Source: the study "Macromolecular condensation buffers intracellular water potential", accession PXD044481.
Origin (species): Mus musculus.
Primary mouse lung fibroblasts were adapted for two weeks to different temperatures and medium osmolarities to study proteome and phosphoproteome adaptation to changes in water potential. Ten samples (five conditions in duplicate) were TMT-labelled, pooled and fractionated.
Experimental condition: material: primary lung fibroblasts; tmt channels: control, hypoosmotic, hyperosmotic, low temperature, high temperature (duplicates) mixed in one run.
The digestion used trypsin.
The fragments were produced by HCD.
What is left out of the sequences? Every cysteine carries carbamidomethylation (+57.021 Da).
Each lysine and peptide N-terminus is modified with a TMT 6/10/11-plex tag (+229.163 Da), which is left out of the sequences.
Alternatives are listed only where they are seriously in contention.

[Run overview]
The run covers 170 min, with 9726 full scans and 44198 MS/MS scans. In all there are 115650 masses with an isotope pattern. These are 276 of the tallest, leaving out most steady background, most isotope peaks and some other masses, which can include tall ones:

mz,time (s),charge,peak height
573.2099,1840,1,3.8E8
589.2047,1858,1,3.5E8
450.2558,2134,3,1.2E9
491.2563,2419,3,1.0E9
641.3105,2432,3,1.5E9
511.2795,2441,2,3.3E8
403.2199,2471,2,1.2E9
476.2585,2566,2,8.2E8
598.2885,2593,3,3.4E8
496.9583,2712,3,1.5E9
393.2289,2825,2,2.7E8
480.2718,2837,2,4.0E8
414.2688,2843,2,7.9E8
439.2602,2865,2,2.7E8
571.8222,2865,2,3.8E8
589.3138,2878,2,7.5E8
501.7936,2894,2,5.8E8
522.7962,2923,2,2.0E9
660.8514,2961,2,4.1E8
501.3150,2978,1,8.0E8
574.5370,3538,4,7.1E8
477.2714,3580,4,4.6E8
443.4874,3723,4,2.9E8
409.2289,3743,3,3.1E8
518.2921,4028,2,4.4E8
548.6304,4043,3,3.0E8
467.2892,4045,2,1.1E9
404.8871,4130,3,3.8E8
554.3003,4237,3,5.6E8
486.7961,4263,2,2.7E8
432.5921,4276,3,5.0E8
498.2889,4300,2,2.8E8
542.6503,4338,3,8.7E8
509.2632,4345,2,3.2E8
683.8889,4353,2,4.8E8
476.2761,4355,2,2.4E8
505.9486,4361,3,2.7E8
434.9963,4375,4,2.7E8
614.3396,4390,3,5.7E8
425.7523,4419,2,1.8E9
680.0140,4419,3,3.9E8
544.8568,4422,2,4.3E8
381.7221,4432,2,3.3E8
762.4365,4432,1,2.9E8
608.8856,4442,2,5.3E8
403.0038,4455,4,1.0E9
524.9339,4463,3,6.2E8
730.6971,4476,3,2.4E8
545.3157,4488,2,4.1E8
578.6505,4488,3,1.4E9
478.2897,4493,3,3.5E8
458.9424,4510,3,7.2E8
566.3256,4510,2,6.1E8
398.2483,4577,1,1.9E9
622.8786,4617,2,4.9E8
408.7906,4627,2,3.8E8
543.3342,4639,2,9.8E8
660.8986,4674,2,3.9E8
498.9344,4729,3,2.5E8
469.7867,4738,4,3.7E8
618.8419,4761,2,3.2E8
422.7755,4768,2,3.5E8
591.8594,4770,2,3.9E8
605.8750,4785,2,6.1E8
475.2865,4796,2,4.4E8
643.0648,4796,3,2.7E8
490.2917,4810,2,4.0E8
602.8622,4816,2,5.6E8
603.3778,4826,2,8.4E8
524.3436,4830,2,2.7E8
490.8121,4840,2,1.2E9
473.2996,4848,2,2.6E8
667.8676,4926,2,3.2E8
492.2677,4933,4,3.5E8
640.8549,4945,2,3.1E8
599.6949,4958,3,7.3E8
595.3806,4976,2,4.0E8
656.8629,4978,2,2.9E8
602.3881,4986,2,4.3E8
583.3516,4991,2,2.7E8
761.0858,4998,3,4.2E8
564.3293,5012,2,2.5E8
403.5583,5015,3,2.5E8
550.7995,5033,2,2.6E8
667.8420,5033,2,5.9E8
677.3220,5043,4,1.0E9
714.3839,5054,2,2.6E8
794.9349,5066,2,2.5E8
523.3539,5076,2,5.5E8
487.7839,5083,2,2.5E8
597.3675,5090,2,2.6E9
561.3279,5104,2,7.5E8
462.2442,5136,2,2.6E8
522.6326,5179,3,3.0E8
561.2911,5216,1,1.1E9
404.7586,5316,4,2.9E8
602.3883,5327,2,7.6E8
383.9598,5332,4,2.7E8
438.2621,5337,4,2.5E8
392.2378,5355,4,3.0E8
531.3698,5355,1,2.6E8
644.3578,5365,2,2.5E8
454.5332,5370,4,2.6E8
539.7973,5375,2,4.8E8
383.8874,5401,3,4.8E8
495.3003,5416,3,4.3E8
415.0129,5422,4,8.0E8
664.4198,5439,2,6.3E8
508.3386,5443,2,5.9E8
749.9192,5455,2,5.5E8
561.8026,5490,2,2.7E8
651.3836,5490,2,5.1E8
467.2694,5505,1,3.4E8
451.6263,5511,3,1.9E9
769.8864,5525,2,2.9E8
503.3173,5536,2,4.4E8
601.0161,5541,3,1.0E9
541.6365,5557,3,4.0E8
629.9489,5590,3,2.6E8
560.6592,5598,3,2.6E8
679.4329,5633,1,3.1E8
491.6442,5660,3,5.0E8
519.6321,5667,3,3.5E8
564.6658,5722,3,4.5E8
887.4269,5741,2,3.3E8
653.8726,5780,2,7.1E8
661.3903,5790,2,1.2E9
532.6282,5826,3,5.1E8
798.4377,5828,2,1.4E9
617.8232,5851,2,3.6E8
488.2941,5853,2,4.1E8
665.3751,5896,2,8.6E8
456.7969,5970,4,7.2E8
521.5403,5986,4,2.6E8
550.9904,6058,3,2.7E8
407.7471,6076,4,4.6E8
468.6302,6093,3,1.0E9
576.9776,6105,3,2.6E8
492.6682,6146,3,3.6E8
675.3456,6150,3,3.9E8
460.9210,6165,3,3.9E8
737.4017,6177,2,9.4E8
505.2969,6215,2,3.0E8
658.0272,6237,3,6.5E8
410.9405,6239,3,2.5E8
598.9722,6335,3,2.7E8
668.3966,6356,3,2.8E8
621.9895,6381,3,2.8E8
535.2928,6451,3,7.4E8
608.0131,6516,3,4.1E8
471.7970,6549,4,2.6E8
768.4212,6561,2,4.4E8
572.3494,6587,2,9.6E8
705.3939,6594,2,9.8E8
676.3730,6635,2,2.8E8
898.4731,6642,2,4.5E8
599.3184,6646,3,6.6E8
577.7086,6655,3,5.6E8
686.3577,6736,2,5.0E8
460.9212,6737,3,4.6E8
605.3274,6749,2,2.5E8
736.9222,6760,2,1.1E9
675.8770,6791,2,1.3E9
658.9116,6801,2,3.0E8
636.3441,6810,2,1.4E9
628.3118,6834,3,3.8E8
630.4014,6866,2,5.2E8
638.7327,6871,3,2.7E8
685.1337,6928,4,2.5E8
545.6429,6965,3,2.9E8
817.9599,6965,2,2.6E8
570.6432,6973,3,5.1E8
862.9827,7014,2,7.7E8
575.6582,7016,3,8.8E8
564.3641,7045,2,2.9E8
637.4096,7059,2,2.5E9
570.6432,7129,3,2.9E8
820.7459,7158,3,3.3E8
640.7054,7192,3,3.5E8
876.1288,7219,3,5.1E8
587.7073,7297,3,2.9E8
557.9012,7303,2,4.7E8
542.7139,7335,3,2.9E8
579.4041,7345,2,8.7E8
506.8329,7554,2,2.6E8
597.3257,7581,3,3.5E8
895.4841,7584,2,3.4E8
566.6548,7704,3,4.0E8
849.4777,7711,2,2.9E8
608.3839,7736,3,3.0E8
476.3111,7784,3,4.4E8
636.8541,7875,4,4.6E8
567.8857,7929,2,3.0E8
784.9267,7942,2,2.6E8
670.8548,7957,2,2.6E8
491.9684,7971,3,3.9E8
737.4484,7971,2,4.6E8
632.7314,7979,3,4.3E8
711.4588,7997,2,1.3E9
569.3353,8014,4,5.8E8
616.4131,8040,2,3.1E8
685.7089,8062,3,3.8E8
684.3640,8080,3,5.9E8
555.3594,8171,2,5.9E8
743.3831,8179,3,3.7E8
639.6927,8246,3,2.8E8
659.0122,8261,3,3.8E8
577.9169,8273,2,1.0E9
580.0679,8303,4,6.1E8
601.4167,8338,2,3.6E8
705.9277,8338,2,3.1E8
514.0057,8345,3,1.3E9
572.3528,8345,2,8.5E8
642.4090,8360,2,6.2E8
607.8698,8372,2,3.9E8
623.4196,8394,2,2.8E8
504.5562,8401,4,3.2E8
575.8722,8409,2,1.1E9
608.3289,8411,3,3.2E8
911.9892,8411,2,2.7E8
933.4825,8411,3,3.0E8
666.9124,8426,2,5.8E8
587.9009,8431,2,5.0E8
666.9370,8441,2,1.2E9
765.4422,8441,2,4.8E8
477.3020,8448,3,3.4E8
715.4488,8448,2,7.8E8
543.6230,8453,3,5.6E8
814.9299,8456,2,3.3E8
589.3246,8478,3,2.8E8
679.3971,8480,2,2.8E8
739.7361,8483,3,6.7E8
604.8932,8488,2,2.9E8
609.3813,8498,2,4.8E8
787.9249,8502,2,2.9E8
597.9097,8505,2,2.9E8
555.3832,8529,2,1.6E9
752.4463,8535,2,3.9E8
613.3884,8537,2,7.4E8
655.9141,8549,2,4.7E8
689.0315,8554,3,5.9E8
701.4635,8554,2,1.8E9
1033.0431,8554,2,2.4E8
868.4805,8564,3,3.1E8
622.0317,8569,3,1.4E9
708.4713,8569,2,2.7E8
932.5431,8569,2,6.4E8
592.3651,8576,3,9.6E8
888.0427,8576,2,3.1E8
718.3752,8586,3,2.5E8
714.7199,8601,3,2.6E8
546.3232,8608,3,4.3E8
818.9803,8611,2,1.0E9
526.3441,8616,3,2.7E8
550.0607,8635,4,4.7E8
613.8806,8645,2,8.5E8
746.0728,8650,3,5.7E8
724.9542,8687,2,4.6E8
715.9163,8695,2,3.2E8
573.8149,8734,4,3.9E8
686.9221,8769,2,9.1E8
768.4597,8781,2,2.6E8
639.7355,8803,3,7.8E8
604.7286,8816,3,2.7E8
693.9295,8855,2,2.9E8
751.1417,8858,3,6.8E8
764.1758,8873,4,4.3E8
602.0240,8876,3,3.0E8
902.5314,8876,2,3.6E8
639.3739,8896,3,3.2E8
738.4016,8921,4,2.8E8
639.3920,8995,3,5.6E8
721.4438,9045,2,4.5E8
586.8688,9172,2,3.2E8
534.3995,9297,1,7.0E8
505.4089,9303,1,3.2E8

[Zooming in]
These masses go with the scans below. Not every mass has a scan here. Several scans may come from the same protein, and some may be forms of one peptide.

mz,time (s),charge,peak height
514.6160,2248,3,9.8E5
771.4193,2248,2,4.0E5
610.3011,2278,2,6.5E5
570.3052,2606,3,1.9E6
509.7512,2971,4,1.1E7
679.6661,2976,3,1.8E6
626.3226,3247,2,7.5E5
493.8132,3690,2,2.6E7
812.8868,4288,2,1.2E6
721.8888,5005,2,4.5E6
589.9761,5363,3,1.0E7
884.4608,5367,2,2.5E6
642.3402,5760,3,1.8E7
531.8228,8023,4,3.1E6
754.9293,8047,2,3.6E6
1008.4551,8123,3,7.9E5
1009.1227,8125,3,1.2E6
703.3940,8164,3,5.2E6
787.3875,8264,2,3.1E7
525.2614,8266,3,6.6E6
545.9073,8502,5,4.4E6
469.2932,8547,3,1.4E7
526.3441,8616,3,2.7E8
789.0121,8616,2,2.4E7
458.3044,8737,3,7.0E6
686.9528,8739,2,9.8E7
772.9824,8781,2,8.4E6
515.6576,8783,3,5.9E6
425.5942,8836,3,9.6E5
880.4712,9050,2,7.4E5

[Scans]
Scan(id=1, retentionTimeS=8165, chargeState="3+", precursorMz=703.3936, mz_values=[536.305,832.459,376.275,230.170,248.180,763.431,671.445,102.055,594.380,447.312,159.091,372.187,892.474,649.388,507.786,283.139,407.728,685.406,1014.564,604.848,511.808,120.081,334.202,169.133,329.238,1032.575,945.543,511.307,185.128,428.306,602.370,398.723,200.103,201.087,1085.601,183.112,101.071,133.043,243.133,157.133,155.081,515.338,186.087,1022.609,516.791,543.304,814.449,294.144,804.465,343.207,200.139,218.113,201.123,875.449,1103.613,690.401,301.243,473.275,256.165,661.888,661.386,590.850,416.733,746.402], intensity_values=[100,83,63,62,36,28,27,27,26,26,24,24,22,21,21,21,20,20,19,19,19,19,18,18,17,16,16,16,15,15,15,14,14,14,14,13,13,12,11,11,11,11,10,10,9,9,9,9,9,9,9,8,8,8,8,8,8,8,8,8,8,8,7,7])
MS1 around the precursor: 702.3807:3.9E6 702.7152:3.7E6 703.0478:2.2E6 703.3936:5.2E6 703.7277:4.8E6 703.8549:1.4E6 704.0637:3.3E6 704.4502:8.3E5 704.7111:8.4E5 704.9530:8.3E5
Annotated peaks: y1 +K 376.28, y2 +C 536.31, y3 +I 649.39, y4 +N 763.43, y5 +E 892.47, b1 +V 329.24, b2 +V 428.31, b3 +S 515.34, b4 +S 602.37, b6 +TE 832.46, b7 +L 945.54, b8 +S 1032.58, b9 +A 1103.61, y4-NH3 746.40, y5-NH3 875.45, b5-H2O 685.41, b6-H2O 814.45, b8-H2O 1014.56, b9-H2O 1085.60, a1 301.24, a6 804.47, internal-AL-CO 157.13, internal-LS-H2O 183.11, internal-AL 185.13, internal-LS 201.12, internal-EL 243.13, imm E 102.06, imm C(cam) 133.04, intact tag 230.17
Possible peptides:
1. VVSSTELSALENICK - 99%
Protein: Threonine--tRNA ligase 2, cytoplasmic (Tars3, Q8BLY2)

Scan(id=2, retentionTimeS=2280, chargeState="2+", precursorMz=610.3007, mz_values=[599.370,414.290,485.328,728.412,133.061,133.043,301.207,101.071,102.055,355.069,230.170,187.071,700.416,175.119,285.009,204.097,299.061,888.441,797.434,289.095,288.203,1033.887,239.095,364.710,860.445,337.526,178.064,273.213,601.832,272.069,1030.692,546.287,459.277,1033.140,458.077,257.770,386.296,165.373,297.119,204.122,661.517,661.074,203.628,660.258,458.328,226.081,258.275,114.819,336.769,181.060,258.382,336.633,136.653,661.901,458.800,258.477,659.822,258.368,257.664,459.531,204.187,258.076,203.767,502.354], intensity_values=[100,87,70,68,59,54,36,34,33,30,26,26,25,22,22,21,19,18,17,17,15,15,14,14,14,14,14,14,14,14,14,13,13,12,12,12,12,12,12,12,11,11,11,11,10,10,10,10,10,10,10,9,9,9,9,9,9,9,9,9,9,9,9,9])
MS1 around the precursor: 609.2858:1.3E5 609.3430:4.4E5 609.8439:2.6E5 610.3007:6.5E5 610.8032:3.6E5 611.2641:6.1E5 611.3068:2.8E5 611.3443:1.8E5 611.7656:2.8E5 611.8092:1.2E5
Annotated peaks: y1 +N 133.06, y2 +A 204.10, b1 +A 301.21, b2 +I 414.29, b3 +A 485.33, b4 +N 599.37, b5 +E 728.41, b6 +C 888.44, y2-NH3 187.07, a1 273.21, a2 386.30, a5 700.42, a6 860.45, imm Q 101.07, imm E 102.06, imm C(cam) 133.04, intact tag 230.17
Possible peptides:
1. AIANECQAN - 99%
Protein: Transitional endoplasmic reticulum ATPase (Vcp, Q01853)

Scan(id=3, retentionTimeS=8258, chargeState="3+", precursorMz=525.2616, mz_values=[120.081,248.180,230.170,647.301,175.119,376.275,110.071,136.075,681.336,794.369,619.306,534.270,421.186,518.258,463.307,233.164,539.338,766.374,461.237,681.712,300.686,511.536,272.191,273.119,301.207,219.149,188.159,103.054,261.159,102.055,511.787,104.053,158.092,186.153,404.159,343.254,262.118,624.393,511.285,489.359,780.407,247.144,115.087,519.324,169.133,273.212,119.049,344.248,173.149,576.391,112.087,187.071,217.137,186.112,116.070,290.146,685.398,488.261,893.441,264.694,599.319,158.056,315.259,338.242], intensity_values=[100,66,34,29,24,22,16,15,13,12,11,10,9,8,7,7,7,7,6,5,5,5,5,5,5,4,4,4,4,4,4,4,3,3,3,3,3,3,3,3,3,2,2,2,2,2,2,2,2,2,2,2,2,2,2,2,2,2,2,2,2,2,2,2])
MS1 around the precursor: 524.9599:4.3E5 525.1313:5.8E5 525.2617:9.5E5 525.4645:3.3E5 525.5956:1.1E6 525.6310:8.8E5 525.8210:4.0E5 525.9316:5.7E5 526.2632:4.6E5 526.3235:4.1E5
Annotated peaks: y1 +R 175.12, y2 +D 290.15, y3 +M 421.19, y4 +L 534.27, y5 +F 681.34, y6 +V 780.41, b1 +A 301.21, b2 +C 461.24, b3 +G 518.26, b4 +E 647.30, b5 +F 794.37, b6 +V 893.44, y1-NH3 158.09, y2-NH3 273.12, y3-NH3 404.16, a1 273.21, a4 619.31, a5 766.37, internal-GE 187.07, internal-FV-CO 219.15, internal-FL-CO 233.16, internal-FV 247.14, internal-FL 261.16, imm E 102.06, imm M 104.05, imm R-NH3 112.09, imm F 120.08, intact tag 230.17
Possible peptides:
1. ACGEFVFLMDR - 99%
Protein: von Willebrand factor A domain-containing protein 5A (Vwa5a, Q99KC8)

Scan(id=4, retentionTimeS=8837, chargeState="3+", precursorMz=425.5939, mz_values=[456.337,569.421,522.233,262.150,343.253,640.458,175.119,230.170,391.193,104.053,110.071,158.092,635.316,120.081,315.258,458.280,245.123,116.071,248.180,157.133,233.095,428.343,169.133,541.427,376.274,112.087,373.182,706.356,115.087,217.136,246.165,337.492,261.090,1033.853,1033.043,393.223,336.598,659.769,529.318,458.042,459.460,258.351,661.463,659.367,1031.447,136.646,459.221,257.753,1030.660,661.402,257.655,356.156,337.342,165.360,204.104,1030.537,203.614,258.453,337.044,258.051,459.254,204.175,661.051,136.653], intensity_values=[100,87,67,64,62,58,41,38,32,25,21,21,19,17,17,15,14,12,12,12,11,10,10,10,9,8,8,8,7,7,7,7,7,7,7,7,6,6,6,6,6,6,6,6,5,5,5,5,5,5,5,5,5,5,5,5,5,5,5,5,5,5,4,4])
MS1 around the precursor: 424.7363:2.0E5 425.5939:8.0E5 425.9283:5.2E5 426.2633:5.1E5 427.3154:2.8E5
Annotated peaks: y1 +R 175.12, y2 +S 262.15, y3 +E 391.19, y4 +M 522.23, y5 +L 635.32, y6 +A 706.36, b1 +L 343.25, b2 +L 456.34, b3 +L 569.42, b4 +A 640.46, y1-NH3 158.09, y2-NH3 245.12, y3-H2O 373.18, a1 315.26, a2 428.34, a3 541.43, internal-ME-CO 233.10, internal-ME 261.09, imm M 104.05, imm R-NH3 112.09, intact tag 230.17
Possible peptides:
1. LLLALMESR - 65%
2. LLLAIMESR - 30%
Mass alone cannot separate the I and L versions.
Protein: Inositol 1,4,5-trisphosphate-gated calcium channel ITPR3 (Itpr3, P70227) (or a close relative)

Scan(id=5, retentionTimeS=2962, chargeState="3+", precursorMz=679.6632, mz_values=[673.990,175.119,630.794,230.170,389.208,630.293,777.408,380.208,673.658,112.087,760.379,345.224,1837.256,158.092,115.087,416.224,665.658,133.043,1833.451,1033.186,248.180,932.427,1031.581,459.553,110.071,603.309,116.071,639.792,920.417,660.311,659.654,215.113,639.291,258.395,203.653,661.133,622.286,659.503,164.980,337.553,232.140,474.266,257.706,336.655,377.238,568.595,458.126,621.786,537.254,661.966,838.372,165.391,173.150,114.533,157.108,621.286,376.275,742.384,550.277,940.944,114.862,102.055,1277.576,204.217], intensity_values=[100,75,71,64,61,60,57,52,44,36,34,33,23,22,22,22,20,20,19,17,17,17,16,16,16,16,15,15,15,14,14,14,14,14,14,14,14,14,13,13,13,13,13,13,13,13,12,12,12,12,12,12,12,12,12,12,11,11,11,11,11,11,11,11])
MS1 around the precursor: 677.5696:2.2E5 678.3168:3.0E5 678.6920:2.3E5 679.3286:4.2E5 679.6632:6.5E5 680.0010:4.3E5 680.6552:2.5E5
Annotated peaks: y1 +R 175.12, y2 +G 232.14, y3 +L 345.22, y4 +E 474.27, y5 +E 603.31, y6^2 +R 380.21, y9^2 +PQD 550.28, y10^2 +C 630.29, b1 +F 377.24, b4 +RED 777.41, b4^2 389.21, b8 1277.58, b8^2 639.29, y1-H2O 157.11, y1-NH3 158.09, y2-NH3 215.11, y6-NH3 742.38, y10-H2O^2 621.29, b4-NH3 760.38, b5-NH3 920.42, parent-NH3^3 673.66, imm E 102.06, imm R-NH3 112.09, imm C(cam) 133.04, intact tag 230.17, y10-H2O^2 M+1 621.79, y10-H2O^2 M+2 622.29, y10^2 M+1 630.79, b8^2 M+1 639.79, parent-NH3^3 M+1 673.99
Possible peptides:
1. FREDCPQDREELGR picked at isotope +1 - 99%
Protein: FAD-linked sulfhydryl oxidase ALR (Gfer, P56213)

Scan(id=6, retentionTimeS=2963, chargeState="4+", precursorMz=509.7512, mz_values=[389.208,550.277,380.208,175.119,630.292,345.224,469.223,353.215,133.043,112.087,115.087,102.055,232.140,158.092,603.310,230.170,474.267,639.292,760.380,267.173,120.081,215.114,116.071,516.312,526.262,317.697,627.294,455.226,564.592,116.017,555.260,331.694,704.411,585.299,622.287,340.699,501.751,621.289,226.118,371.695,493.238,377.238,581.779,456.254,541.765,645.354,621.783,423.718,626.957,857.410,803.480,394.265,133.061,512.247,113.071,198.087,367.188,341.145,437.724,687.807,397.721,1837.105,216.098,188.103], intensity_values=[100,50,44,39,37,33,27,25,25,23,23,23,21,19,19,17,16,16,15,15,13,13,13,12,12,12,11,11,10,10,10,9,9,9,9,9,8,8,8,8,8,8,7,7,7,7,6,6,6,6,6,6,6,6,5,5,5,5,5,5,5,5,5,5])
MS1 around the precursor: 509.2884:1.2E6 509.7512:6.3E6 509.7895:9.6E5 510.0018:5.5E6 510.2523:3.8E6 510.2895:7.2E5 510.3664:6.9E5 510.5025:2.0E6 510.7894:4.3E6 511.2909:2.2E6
Annotated peaks: y1 +R 175.12, y2 +G 232.14, y3 +L 345.22, y4 +E 474.27, y5 +E 603.31, y6^2 +R 380.21, y7^2 +D 437.72, y8^2 +Q 501.75, y9^2 +P 550.28, y9^3 367.19, y10^2 +C 630.29, y11^2 +D 687.81, b1 +F 377.24, b2^2 +R 267.17, b3^2 +E 331.69, b4^2 +D 389.21, b5^2 +C 469.22, b7^2 +PQ 581.78, b8^2 +D 639.29, b11^3 +REE 564.59, b13^3 +LG 621.29, y1-NH3 158.09, y2-NH3 215.11, y4-H2O 456.25, y5-H2O 585.30, y6-NH3^2 371.70, y7-NH3 857.41, y8-NH3^2 493.24, y9-NH3^2 541.77, y10-NH3^2 621.78, b2-NH3 516.31, b3-NH3 645.35, b4-NH3 760.38, internal-PQ 226.12, internal-PQD 341.15, imm E 102.06, imm R-NH3 112.09, imm F 120.08, imm C(cam) 133.04, intact tag 230.17, y10-NH3^2 M+1 622.29
Possible peptides:
1. FREDCPQDREELGR - 99%
Protein: FAD-linked sulfhydryl oxidase ALR (Gfer, P56213)

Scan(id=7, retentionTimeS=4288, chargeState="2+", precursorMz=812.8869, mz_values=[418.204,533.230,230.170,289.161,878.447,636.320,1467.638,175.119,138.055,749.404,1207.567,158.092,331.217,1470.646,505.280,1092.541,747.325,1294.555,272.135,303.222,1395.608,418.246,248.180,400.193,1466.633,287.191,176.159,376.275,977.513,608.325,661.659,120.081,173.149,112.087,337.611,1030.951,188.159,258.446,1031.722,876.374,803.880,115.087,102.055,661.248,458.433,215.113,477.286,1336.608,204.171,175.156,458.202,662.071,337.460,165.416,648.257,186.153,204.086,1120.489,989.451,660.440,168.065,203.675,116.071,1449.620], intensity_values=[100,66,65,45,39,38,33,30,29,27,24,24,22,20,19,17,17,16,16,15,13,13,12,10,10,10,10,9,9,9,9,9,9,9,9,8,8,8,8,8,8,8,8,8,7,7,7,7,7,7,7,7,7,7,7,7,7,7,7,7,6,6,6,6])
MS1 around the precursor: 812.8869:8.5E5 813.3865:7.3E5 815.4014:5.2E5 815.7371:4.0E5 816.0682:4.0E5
Annotated peaks: y1 +R 175.12, y3 +GG 289.16, y4 +E 418.20, y5 +D 533.23, y6 +D 648.26, y7 +V 747.33, y8 +E 876.37, y9 +L 989.45, y10 +M 1120.49, y12 +SS 1294.56, b1 +T 331.22, b2 +S 418.25, b3 +S 505.28, b4 +M 636.32, b5 +L 749.40, b6 +E 878.45, b7 +V 977.51, b8 +D 1092.54, b9 +D 1207.57, b10 +E 1336.61, y1-NH3 158.09, y2-NH3 215.11, y3-NH3 272.14, y4-H2O 400.19, a1 303.22, a3 477.29, a4 608.33, parent-H2O^2 803.88, imm E 102.06, imm R-NH3 112.09, intact tag 230.17
Possible peptides:
1. TSSMLEVDDEGGR - 99%
Protein: Inositol 1,4,5-trisphosphate-gated calcium channel ITPR3 (Itpr3, P70227)

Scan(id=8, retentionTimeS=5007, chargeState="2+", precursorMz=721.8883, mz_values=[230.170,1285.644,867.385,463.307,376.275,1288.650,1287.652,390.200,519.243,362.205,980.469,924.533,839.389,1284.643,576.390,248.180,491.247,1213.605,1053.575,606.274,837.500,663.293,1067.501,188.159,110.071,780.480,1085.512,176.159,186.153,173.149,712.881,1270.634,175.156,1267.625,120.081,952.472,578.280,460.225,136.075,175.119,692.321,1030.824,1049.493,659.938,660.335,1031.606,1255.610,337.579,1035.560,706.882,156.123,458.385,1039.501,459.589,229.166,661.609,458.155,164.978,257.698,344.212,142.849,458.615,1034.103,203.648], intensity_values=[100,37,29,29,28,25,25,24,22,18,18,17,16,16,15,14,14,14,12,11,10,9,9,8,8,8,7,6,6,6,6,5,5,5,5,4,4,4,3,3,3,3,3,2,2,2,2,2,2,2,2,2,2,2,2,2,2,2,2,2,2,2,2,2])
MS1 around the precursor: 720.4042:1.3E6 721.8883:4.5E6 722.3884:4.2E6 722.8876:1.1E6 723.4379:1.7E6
Annotated peaks: y1 +K 376.28, y2 +S 463.31, y3 +L 576.39, y5 +GF 780.48, y6 +G 837.50, y7 +S 924.53, y8 +E 1053.58, b1 +C 390.20, b2 +E 519.24, b3 +S 606.27, b4 +G 663.29, b6 +GF 867.39, b7 +L 980.47, b8 +S 1067.50, y8-H2O 1035.56, b8-H2O 1049.49, a1 362.21, a2 491.25, a3 578.28, a6 839.39, a7 952.47, a8 1039.50, parent-H2O^2 712.88, imm F 120.08, intact tag 230.17
Possible peptides:
1. CESGGFLSK - 99%
Protein: Inositol 1,4,5-trisphosphate-gated calcium channel ITPR3 (Itpr3, P70227)

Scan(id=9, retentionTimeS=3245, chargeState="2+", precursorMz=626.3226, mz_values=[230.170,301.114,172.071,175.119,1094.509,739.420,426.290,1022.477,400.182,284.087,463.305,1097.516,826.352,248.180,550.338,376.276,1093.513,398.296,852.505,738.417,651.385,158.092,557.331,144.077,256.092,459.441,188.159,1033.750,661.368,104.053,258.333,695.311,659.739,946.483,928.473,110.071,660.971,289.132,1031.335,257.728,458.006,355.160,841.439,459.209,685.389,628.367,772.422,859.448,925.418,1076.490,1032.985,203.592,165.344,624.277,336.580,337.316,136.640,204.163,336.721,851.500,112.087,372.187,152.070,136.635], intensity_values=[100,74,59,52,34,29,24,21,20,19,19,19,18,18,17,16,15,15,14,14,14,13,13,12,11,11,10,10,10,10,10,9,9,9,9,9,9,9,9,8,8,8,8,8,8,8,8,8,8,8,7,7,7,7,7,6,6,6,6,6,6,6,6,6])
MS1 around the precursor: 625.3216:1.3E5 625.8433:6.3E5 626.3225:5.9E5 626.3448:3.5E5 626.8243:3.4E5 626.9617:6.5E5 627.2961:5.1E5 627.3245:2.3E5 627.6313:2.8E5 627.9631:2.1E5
Annotated peaks: y1 +R 175.12, y6 624.28, y7 +A 695.31, y8 +M 826.35, y9 +V 925.42, b2 +PV 426.29, b3 +M 557.33, b4 +A 628.37, b5 +G 685.39, b6 +S 772.42, b7 +S 859.45, b8 +S 946.48, y1-NH3 158.09, y2-NH3 289.13, b7-H2O 841.44, b8-H2O 928.47, a2 398.30, imm M 104.05, imm R-NH3 112.09, intact tag 230.17
Possible peptides:
1. PVMAGSSSMR - 99%
Protein: von Willebrand factor A domain-containing protein 5A (Vwa5a, Q99KC8)

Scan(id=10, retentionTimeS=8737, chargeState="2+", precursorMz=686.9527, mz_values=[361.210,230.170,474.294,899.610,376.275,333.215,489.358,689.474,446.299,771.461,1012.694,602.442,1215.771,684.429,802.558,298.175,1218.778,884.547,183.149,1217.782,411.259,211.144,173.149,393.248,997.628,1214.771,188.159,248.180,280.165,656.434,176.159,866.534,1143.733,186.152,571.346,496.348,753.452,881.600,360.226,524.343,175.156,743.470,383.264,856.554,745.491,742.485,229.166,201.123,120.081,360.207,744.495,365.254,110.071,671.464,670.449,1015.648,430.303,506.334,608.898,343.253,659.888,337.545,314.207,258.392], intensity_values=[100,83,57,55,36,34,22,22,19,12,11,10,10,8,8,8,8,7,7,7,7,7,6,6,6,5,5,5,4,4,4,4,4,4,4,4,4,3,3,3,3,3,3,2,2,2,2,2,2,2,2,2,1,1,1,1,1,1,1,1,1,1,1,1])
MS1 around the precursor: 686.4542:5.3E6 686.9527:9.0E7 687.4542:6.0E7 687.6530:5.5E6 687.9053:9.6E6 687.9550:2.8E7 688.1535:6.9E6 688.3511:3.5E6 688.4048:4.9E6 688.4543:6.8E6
Annotated peaks: y1 +K 376.28, y2 +L 489.36, y3 +L 602.44, y4 +S 689.47, y5 +L 802.56, y6 +P 899.61, y7 +L 1012.69, b1 +M 361.21, b2 +L 474.29, b3 +P 571.35, b4 +L 684.43, b5 +S 771.46, b6 +L 884.55, b7 +L 997.63, y4-H2O 671.46, y6-H2O 881.60, b5-H2O 753.45, b6-H2O 866.53, a1 333.22, a2 446.30, a4 656.43, a5 743.47, a6 856.55, internal-LP-CO 183.15, internal-LS 201.12, internal-LP 211.14, internal-PLS-H2O 280.17, internal-PLS 298.18, internal-LSL 314.21, internal-LPLS 411.26, internal-PLSLL 524.34, intact tag 230.17
Possible peptides:
1. MLPLSLLK - 99%
Protein: U6 snRNA-associated Sm-like protein LSm4 (Lsm4, Q9QXA5)

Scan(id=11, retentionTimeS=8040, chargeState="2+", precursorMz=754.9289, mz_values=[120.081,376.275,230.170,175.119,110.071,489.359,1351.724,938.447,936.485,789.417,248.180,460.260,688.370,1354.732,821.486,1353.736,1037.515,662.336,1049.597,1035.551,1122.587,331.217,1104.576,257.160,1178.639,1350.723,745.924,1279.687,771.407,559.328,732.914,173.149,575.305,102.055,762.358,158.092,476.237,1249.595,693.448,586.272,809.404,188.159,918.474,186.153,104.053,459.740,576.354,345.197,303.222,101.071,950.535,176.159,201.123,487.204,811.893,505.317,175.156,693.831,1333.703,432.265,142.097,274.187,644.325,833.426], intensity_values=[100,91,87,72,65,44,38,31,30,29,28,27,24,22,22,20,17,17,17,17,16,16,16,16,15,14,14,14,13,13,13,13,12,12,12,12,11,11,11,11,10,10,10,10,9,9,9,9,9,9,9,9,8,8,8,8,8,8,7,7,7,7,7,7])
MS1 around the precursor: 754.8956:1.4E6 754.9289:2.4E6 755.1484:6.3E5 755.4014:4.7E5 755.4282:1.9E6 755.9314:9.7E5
Annotated peaks: y1 +R 175.12, y2 +V 274.19, y7 821.49, y8 +E 950.54, y9 +V 1049.60, y10 +E 1178.64, b1 +T 331.22, b2 +E 460.26, b3 +V 559.33, b4 +E 688.37, b5 +T 789.42, b6 +F 936.49, b7 +V 1035.55, b8 +S 1122.59, y1-NH3 158.09, y2-NH3 257.16, b5-H2O 771.41, b6-H2O 918.47, b8-H2O 1104.58, a1 303.22, a2 432.27, parent-H2O^2 745.92, internal-SL 201.12, imm E 102.06, imm F 120.08, intact tag 230.17
Possible peptides:
1. TEVETFVSLVR - 99%
Protein: Inositol 1,4,5-trisphosphate-gated calcium channel ITPR3 (Itpr3, P70227)
Looks chimeric with: DMVSFEVPDHHVLVTASNDGFIK, charge 4, m/z 754.65; its peaks: y1 376.28, b2 476.24, y2 489.36, b3 575.31, b4 662.34, y4 693.45, b5 809.40, b6 938.45, b7 1037.52, b9 1249.60

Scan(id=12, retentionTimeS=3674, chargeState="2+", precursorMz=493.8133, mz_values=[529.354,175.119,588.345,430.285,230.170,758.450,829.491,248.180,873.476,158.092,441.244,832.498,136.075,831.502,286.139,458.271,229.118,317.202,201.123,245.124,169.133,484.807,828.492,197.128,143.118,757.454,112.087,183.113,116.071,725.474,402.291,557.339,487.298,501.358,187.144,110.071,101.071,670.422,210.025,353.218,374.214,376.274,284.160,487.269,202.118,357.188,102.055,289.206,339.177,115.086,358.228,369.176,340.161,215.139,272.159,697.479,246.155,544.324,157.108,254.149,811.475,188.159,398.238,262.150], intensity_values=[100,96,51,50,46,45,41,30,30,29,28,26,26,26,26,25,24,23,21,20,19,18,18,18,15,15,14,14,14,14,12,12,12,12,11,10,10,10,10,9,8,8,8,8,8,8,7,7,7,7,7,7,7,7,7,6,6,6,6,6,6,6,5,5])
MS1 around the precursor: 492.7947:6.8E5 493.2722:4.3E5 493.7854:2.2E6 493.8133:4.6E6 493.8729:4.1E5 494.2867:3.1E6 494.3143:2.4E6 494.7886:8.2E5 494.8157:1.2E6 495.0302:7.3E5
Annotated peaks: y1 +R 175.12, y2 +S 262.15, y4 +PV 458.27, y5 +V 557.34, y6 +I 670.42, b1 +S 317.20, b2 +I 430.29, b3 +V 529.35, b5 +PV 725.47, y1-H2O 157.11, y1-NH3 158.09, y2-NH3 245.12, y4-NH3 441.24, a1 289.21, a2 402.29, a3 501.36, a5 697.48, parent-H2O^2 484.81, internal-PVS 284.16, imm R-NH3 112.09, intact tag 230.17
Possible peptides:
1. SIVPVSR - 98%
Protein: Protein XRP2 (Rp2, Q9EPK2)

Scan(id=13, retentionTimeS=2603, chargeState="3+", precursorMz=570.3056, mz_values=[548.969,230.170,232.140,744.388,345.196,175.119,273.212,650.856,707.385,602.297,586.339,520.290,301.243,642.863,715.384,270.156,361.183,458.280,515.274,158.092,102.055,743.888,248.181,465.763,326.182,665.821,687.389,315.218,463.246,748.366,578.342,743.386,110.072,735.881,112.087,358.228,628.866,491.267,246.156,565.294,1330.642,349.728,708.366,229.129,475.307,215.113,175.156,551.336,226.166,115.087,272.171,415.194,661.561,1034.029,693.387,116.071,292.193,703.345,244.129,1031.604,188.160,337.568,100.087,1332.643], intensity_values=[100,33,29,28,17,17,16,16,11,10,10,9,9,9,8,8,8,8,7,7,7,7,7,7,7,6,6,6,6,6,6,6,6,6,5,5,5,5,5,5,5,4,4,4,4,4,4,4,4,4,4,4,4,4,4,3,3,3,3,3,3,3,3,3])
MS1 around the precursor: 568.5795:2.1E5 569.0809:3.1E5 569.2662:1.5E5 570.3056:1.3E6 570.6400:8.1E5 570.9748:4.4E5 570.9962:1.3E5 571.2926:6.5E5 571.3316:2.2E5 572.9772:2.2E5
Annotated peaks: y1 +R 175.12, y2 +G 232.14, y3 +E 361.18, b1 +D 345.20, b2 +L 458.28, b3 +Q 586.34, b4 +E 715.38, y1-NH3 158.09, y2-NH3 215.11, a4 687.39, parent-CH4SO^3 548.97, imm E 102.06, imm R-NH3 112.09, intact tag 230.17
Possible peptides:
1. DLQEM(ox)KEEGR - 90%
Protein: Solute carrier family 2, facilitated glucose transporter member 1 (Slc2a1, P17809)

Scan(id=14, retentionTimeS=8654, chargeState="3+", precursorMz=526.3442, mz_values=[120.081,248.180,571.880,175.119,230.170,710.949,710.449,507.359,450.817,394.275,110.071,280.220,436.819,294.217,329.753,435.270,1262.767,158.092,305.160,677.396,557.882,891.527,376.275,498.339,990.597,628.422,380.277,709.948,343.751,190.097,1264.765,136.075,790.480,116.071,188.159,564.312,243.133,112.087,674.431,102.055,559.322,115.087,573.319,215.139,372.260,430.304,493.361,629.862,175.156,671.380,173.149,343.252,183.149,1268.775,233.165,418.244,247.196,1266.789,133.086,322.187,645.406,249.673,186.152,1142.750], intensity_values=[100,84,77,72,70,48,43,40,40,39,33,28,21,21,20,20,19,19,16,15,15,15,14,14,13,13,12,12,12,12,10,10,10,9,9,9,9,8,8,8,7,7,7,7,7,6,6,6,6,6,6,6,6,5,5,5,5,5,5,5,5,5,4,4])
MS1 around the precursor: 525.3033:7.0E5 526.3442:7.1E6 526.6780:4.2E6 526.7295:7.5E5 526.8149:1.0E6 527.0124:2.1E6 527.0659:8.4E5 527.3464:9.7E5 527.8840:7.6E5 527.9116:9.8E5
Annotated peaks: y1 +R 175.12, y2 +F 322.19, y3 +L 435.27, y4 +E 564.31, y5 +L 677.40, y6 +I 790.48, y7 +T 891.53, y8 +V 990.60, b1^2 +K 294.22, b2^2 +V 343.75, b3^2 +T 394.28, b4^2 +I 450.82, b5^2 +L 507.36, b6 +E 1142.75, b6^2 571.88, b7^2 +L 628.42, y1-NH3 158.09, y2-NH3 305.16, y3-NH3 418.24, internal-TI 215.14, internal-LE 243.13, imm E 102.06, imm R-NH3 112.09, imm F 120.08, intact tag 230.17
Possible peptides:
1. KVTILELFR - 99%
Protein: Solute carrier family 2, facilitated glucose transporter member 1 (Slc2a1, P17809)

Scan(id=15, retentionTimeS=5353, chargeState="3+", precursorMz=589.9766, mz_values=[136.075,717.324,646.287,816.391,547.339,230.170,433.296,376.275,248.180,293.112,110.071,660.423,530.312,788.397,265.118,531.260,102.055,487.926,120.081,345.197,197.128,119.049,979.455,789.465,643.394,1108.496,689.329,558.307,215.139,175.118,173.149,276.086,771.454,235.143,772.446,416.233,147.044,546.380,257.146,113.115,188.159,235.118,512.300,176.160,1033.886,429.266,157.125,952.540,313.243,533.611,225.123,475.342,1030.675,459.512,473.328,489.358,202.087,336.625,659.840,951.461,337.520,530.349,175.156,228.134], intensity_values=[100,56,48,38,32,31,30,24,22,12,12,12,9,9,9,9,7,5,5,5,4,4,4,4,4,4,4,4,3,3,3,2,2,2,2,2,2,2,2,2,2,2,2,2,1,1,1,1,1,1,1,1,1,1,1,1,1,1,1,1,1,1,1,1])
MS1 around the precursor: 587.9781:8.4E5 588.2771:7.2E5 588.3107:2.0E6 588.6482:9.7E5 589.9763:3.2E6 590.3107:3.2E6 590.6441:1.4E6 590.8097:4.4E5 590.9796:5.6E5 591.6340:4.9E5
Annotated peaks: y1 +K 376.28, y2 +G 433.30, y3 +N 547.34, y4 +L 660.42, y5 +E 789.47, b1 +D 345.20, b2 +A 416.23, b3 +D 531.26, b4 +D 646.29, b5 +A 717.32, b6 +V 816.39, b7 +Y 979.46, b8 +E 1108.50, y3-NH3 530.31, y4-NH3 643.39, y5-H2O 771.45, y5-NH3 772.45, a5 689.33, a6 788.40, a7 951.46, internal-LN 228.13, internal-YE-CO 265.12, internal-YE 293.11, imm E 102.06, imm Y 136.08, intact tag 230.17
Possible peptides:
1. DADDAVYELNGK - 99%
Protein: Serine/arginine-rich splicing factor 4 (Srsf4, Q8VE97)

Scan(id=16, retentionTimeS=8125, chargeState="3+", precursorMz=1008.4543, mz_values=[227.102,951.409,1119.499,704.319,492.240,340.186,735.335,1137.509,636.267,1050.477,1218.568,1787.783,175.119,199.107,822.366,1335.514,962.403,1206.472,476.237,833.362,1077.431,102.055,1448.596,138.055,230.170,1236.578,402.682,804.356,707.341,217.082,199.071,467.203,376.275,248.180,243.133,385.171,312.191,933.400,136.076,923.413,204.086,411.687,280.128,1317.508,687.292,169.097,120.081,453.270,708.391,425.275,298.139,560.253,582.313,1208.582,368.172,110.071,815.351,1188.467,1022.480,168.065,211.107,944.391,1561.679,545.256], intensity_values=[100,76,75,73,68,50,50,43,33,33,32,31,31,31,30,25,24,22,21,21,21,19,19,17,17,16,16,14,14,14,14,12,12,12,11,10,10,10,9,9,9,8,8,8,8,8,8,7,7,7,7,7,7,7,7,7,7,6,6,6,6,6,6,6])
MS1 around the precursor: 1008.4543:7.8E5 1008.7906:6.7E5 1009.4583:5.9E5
Annotated peaks: y1 +R 175.12, y4 +STE 492.24, y6 +PD 704.32, y7 +E 833.36, y8 +E 962.40, y9 +D 1077.43, y10 +E 1206.47, y11 +E 1335.51, y12 +L 1448.60, y13 +I 1561.68, y15 +PE 1787.78, b2 +MD 476.24, b3 +C 636.27, b4 +V 735.34, b5 +S 822.37, b6 +E 951.41, b7 +V 1050.48, b8 +S 1137.51, b9 +V 1236.58, y6-NH3 687.29, y7-H2O 815.35, y8-H2O 944.39, y10-H2O 1188.47, y11-H2O 1317.51, b5-H2O 804.36, b6-H2O 933.40, b8-H2O 1119.50, b9-H2O 1218.57, a4 707.34, a6 923.41, a7 1022.48, a9 1208.58, internal-SE-H2O 199.07, internal-PE-CO 199.11, internal-SE 217.08, internal-PE 227.10, internal-EI 243.13, internal-PEI 340.19, internal-PEIL 453.27, internal-PEILE 582.31, imm E 102.06, intact tag 230.17
Possible peptides:
1. MDCVSEVSVPEILEEDEEPDSTER - 99%
Protein: Inositol 1,4,5-trisphosphate-gated calcium channel ITPR3 (Itpr3, P70227)

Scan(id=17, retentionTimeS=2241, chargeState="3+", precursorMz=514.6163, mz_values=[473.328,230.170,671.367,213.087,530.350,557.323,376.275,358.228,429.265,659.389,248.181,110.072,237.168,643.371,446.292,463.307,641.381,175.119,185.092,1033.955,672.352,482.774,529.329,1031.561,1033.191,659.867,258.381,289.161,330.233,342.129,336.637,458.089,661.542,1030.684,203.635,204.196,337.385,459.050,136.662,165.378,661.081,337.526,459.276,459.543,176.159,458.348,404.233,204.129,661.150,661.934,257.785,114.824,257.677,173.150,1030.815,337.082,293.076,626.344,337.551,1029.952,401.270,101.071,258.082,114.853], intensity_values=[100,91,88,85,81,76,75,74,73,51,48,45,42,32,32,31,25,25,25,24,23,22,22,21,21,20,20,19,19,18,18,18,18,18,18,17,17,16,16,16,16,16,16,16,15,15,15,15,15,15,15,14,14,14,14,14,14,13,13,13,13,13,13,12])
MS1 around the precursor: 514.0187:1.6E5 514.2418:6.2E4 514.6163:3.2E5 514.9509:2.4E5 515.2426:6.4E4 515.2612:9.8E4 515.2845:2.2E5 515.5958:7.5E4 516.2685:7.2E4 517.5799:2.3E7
Annotated peaks: y1 +K 376.28, y2 +P 473.33, y2^2 237.17, y3 +G 530.35, y4 +E 659.39, b1 +Q 358.23, b2 +A 429.27, b3 +Q 557.32, b4 +N 671.37, y4-H2O 641.38, a1 330.23, a2 401.27, a3 529.33, a4 643.37, internal-PDE 342.13, imm Q 101.07, intact tag 230.17
Possible peptides:
1. QAQNPDEGPK - 99%
Protein: Adaptin ear-binding coat-associated protein 2 (Necap2, Q9D1J1)

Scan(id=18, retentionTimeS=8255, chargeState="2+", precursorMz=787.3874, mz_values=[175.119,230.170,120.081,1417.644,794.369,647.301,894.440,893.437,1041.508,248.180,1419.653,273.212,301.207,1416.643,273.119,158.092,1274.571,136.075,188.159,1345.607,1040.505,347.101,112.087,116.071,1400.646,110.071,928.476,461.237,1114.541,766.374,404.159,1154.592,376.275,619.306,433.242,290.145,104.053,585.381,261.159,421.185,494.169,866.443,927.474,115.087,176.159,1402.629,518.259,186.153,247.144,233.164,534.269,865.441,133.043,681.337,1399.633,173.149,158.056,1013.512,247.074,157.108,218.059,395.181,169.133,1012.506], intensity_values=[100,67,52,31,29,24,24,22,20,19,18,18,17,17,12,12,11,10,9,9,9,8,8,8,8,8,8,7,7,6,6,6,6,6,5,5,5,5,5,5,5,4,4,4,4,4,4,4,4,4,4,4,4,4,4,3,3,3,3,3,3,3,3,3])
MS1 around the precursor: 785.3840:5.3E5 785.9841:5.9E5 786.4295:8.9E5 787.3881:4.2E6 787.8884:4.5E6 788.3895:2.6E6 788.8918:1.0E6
Same neutral mass as scan 3, in a different charge state and at about the same time. Shared peaks include scan 3's b4, b5, b6, y1, y2, y3, y4 and y5.
Annotated peaks: y1 +R 175.12, y2 +D 290.15, y3 +M 421.19, y4 +L 534.27, y5 +F 681.34, y7 +FV 927.47, b1 +A 301.21, b2 +C 461.24, b3 +G 518.26, b4 +E 647.30, b5 +F 794.37, b6 +V 893.44, b7 +F 1040.51, y1-H2O 157.11, y1-NH3 158.09, y2-NH3 273.12, y3-NH3 404.16, a1 273.21, a2 433.24, a4 619.31, a5 766.37, a6 865.44, a7 1012.51, internal-CG 218.06, internal-FL-CO 233.16, internal-MD 247.07, internal-FV 247.14, internal-FL 261.16, internal-CGE 347.10, internal-CGEF 494.17, imm M 104.05, imm R-NH3 112.09, imm F 120.08, imm C(cam) 133.04, intact tag 230.17, b6 M+1 894.44, a7 M+1 1013.51
Possible peptides:
1. ACGEFVFLMDR - 99%
Protein: von Willebrand factor A domain-containing protein 5A (Vwa5a, Q99KC8)

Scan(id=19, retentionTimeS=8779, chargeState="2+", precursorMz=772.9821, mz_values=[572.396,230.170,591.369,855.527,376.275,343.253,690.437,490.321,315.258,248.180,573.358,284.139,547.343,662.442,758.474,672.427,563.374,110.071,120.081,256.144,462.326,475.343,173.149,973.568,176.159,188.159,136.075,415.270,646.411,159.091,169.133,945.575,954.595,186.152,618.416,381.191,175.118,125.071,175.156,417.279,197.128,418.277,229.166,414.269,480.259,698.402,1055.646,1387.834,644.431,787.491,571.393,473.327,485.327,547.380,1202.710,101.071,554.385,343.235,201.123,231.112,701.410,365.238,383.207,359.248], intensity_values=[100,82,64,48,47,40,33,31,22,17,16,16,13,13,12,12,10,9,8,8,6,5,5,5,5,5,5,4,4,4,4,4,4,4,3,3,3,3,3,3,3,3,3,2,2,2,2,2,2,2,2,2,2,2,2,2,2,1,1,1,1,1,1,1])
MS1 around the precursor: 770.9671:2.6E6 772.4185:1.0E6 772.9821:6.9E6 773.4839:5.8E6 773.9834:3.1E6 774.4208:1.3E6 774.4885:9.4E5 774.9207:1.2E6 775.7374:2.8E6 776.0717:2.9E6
Annotated peaks: y1 +K 376.28, y2 +V 475.34, y3 +P 572.40, y4 +W 758.47, y5 +P 855.53, y6 +V 954.60, y7 +T 1055.65, y8 +F 1202.71, b1 +L 343.25, b2 +F 490.32, b3 +T 591.37, b4 +V 690.44, b5 +P 787.49, b6 +W 973.57, y1-NH3 359.25, y3-H2O 554.39, b3-H2O 573.36, b4-H2O 672.43, a1 315.26, a2 462.33, a3 563.37, a4 662.44, a6 945.58, internal-VP-CO 169.13, internal-VP 197.13, internal-TV 201.12, internal-PW-CO 256.14, internal-PW 284.14, internal-PWP 381.19, internal-VPW 383.21, internal-VPWP 480.26, imm F 120.08, imm W 159.09, intact tag 230.17
Possible peptides:
1. LFTVPWPVK - 99%
Protein: Alpha-ketoglutarate-dependent dioxygenase FTO (Fto, Q8BGW1)

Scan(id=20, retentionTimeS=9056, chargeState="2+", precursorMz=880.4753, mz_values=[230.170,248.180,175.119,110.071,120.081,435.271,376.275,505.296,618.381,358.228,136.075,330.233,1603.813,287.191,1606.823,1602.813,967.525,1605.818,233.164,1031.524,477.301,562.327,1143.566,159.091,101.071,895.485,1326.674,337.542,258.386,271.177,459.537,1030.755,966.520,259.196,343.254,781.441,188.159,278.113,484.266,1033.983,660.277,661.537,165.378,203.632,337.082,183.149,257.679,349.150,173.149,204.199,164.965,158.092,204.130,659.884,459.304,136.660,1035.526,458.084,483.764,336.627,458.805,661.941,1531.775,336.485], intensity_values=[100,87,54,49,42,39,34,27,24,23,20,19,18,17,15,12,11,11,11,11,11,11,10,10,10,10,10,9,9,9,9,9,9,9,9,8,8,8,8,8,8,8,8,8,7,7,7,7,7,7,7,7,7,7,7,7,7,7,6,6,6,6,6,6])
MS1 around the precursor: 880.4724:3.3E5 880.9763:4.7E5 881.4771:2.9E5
Annotated peaks: y1 +R 175.12, y3 +FI 435.27, b1 +G 287.19, b2 +A 358.23, b3 +F 505.30, b4 +I 618.38, b5 +Y 781.44, b6 +N 895.49, b7 +A 966.52, y1-NH3 158.09, y2-NH3 271.18, a1 259.20, a2 330.23, a3 477.30, internal-YNA 349.15, imm F 120.08, imm Y 136.08, intact tag 230.17
Possible peptides:
1. GAFIYNALMDFIR - 99%
Protein: Threonine--tRNA ligase 2, cytoplasmic (Tars3, Q8BLY2)

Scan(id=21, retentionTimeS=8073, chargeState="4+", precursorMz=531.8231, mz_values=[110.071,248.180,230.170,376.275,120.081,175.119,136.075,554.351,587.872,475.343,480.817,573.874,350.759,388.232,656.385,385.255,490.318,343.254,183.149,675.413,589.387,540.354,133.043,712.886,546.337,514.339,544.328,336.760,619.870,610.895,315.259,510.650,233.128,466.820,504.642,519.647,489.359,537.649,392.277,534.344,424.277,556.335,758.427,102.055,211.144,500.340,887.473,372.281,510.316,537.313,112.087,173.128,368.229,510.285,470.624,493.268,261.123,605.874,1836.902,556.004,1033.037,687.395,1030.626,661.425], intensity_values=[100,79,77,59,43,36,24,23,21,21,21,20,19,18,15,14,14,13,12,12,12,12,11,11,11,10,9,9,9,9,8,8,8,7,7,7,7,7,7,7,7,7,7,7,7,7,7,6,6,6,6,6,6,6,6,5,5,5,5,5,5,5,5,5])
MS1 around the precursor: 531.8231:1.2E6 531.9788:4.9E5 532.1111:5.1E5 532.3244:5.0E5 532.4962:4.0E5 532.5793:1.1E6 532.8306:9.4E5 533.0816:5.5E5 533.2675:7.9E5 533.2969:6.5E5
Annotated peaks: y1 +R 175.12, y3 +PI 385.26, y6^2 +AYR 388.23, y11^2 712.89, b1 +L 343.25, b2^2 +K 350.76, b4^2 +PY 480.82, b5^2 +F 554.35, b6^2 +L 610.90, b7^2 +E 675.41, y3-NH3 368.23, y5-NH3 687.40, y6-NH3 758.43, y7-NH3 887.47, a1 315.26, imm E 102.06, imm R-NH3 112.09, imm F 120.08, imm Y 136.08, intact tag 230.17
Possible peptides:
1. LKPYFLEAYRPIR - 99%
Protein: Transitional endoplasmic reticulum ATPase (Vcp, Q01853)

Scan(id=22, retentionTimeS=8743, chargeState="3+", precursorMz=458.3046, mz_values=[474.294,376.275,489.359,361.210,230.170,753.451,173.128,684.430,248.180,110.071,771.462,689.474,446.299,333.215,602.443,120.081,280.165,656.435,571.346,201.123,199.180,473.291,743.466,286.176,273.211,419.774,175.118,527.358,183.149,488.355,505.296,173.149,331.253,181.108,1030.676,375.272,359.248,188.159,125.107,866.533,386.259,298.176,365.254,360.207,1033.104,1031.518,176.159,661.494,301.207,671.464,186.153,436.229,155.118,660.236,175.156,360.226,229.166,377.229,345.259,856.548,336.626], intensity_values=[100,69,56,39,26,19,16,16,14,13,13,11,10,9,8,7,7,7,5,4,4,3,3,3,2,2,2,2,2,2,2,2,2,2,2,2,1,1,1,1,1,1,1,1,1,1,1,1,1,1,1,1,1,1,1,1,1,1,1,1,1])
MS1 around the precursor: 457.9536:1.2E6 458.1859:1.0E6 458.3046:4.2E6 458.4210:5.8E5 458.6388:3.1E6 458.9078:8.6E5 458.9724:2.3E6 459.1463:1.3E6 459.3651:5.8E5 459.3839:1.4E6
The same neutral mass as scan 10, in a different charge state and at about the same time. Recurring here: that scan's b2, b3, b4, b5, y1, y2, y3 and y4.
Annotated peaks: y1 +K 376.28, y2 +L 489.36, y3 +L 602.44, y4 +S 689.47, b1 +M 361.21, b2 +L 474.29, b3 +P 571.35, b4 +L 684.43, b5 +S 771.46, y1-NH3 359.25, y4-H2O 671.46, b5-H2O 753.45, b6-H2O 866.53, a1 333.22, a2 446.30, a4 656.44, a5 743.47, internal-LS-CO 173.13, internal-LS 201.12, internal-PLS-H2O 280.17, internal-PLS 298.18, intact tag 230.17
Possible peptides:
1. MLPLSLLK - 99%
Protein: U6 snRNA-associated Sm-like protein LSm4 (Lsm4, Q9QXA5)

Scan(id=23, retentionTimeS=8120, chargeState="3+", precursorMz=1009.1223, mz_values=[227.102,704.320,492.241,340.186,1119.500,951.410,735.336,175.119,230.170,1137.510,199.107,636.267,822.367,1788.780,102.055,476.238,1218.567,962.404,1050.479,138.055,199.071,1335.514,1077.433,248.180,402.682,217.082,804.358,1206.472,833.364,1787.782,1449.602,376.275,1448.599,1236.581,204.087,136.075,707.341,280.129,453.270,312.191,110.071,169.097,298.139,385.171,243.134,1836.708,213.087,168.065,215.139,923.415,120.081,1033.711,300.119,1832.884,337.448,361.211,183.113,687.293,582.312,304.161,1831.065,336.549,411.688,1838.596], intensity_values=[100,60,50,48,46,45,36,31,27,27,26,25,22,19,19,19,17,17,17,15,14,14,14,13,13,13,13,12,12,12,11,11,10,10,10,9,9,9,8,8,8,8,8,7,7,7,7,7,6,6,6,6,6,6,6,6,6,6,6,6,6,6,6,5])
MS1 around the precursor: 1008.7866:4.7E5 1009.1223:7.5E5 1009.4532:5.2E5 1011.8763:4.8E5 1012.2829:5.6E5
Annotated peaks: y1 +R 175.12, y2 +E 304.16, y4 +ST 492.24, y6 +PD 704.32, y7 +E 833.36, y8 +E 962.40, y9 +D 1077.43, y10 +E 1206.47, y11 +E 1335.51, y12 +L 1448.60, y15 +PEI 1787.78, b1 +M 361.21, b2 +D 476.24, b3 +C 636.27, b4 +V 735.34, b5 +S 822.37, b6 +E 951.41, b7 +V 1050.48, b8 +S 1137.51, b9 +V 1236.58, y6-NH3 687.29, b5-H2O 804.36, b8-H2O 1119.50, b9-H2O 1218.57, a4 707.34, a6 923.42, internal-SE-H2O 199.07, internal-PE-CO 199.11, internal-PD 213.09, internal-EI-CO 215.14, internal-SE 217.08, internal-PE 227.10, internal-EI 243.13, internal-PDS 300.12, internal-PEI 340.19, internal-PEIL 453.27, internal-PEILE 582.31, imm E 102.06, intact tag 230.17, y12 M+1 1449.60, y15 M+1 1788.78
Possible peptides:
1. MDCVSEVSVPEILEEDEEPDSTER picked at isotope +2 - 99%
Protein: Inositol 1,4,5-trisphosphate-gated calcium channel ITPR3 (Itpr3, P70227)

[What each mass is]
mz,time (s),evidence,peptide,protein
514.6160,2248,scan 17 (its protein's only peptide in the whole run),QAQNPDEGPK,Necap2 (rests on one peptide)
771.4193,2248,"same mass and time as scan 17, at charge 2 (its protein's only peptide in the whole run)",QAQNPDEGPK,Necap2 (rests on one peptide)
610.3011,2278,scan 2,AIANECQAN,Vcp
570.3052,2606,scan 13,DLQEM(ox)KEEGR,Slc2a1
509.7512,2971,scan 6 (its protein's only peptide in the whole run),FREDCPQDREELGR,Gfer (rests on one peptide)
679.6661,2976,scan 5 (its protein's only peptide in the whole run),FREDCPQDREELGR picked at isotope +1,Gfer (rests on one peptide)
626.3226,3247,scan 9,PVMAGSSSMR,Vwa5a
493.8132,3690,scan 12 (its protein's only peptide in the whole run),SIVPVSR,Rp2 (rests on one peptide)
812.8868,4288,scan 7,TSSMLEVDDEGGR,Itpr3
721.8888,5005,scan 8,CESGGFLSK,Itpr3
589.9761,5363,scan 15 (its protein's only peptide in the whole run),DADDAVYELNGK,Srsf4 (rests on one peptide)
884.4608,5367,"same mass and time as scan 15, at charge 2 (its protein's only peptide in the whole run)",DADDAVYELNGK,Srsf4 (rests on one peptide)
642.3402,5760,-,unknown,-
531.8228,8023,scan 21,LKPYFLEAYRPIR,Vcp
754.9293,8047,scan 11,TEVETFVSLVR,Itpr3
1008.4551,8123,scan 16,MDCVSEVSVPEILEEDEEPDSTER,Itpr3
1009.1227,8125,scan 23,MDCVSEVSVPEILEEDEEPDSTER picked at isotope +2,Itpr3
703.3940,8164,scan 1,VVSSTELSALENICK,Tars3
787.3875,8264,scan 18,ACGEFVFLMDR,Vwa5a
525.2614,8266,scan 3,ACGEFVFLMDR,Vwa5a
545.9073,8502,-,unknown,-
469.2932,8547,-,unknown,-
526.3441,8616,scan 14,KVTILELFR,Slc2a1
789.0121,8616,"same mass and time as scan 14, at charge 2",KVTILELFR,Slc2a1
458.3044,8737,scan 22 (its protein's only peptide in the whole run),MLPLSLLK,Lsm4 (rests on one peptide)
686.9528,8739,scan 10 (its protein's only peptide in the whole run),MLPLSLLK,Lsm4 (rests on one peptide)
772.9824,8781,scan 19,LFTVPWPVK,Fto
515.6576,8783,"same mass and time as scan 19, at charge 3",LFTVPWPVK,Fto
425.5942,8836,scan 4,LLLALMESR (I or L uncertain),Itpr3 (or a close relative)
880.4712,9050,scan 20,GAFIYNALMDFIR,Tars3

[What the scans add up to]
- Scans 1 and 20: 2 peptides of Threonine--tRNA ligase 2, cytoplasmic (Tars3, Q8BLY2). These scans cover residues 260-274 and 416-428 of its 790 residues.
- Scans 2 and 21: 2 peptides of Transitional endoplasmic reticulum ATPase (Vcp, Q01853). These scans cover residues 135-147 and 530-538 of its 806 residues.
- Scans 3, 9 and 18: 2 peptides of von Willebrand factor A domain-containing protein 5A (Vwa5a, Q99KC8). These scans cover residues 278-288 and 611-620 of its 793 residues.
- Scans 4, 7, 8, 11, 16 and 23: 5 peptides of Inositol 1,4,5-trisphosphate-gated calcium channel ITPR3 (Itpr3, P70227). These scans cover residues 613-623, 1041-1053, 1638-1646, 1998-2006 and 2429-2452 of its 2670 residues. 1 of the peptides could also come from a close relative.
- Scans 13 and 14: 2 peptides of Solute carrier family 2, facilitated glucose transporter member 1 (Slc2a1, P17809). These scans cover residues 240-249 and 256-264 of its 492 residues.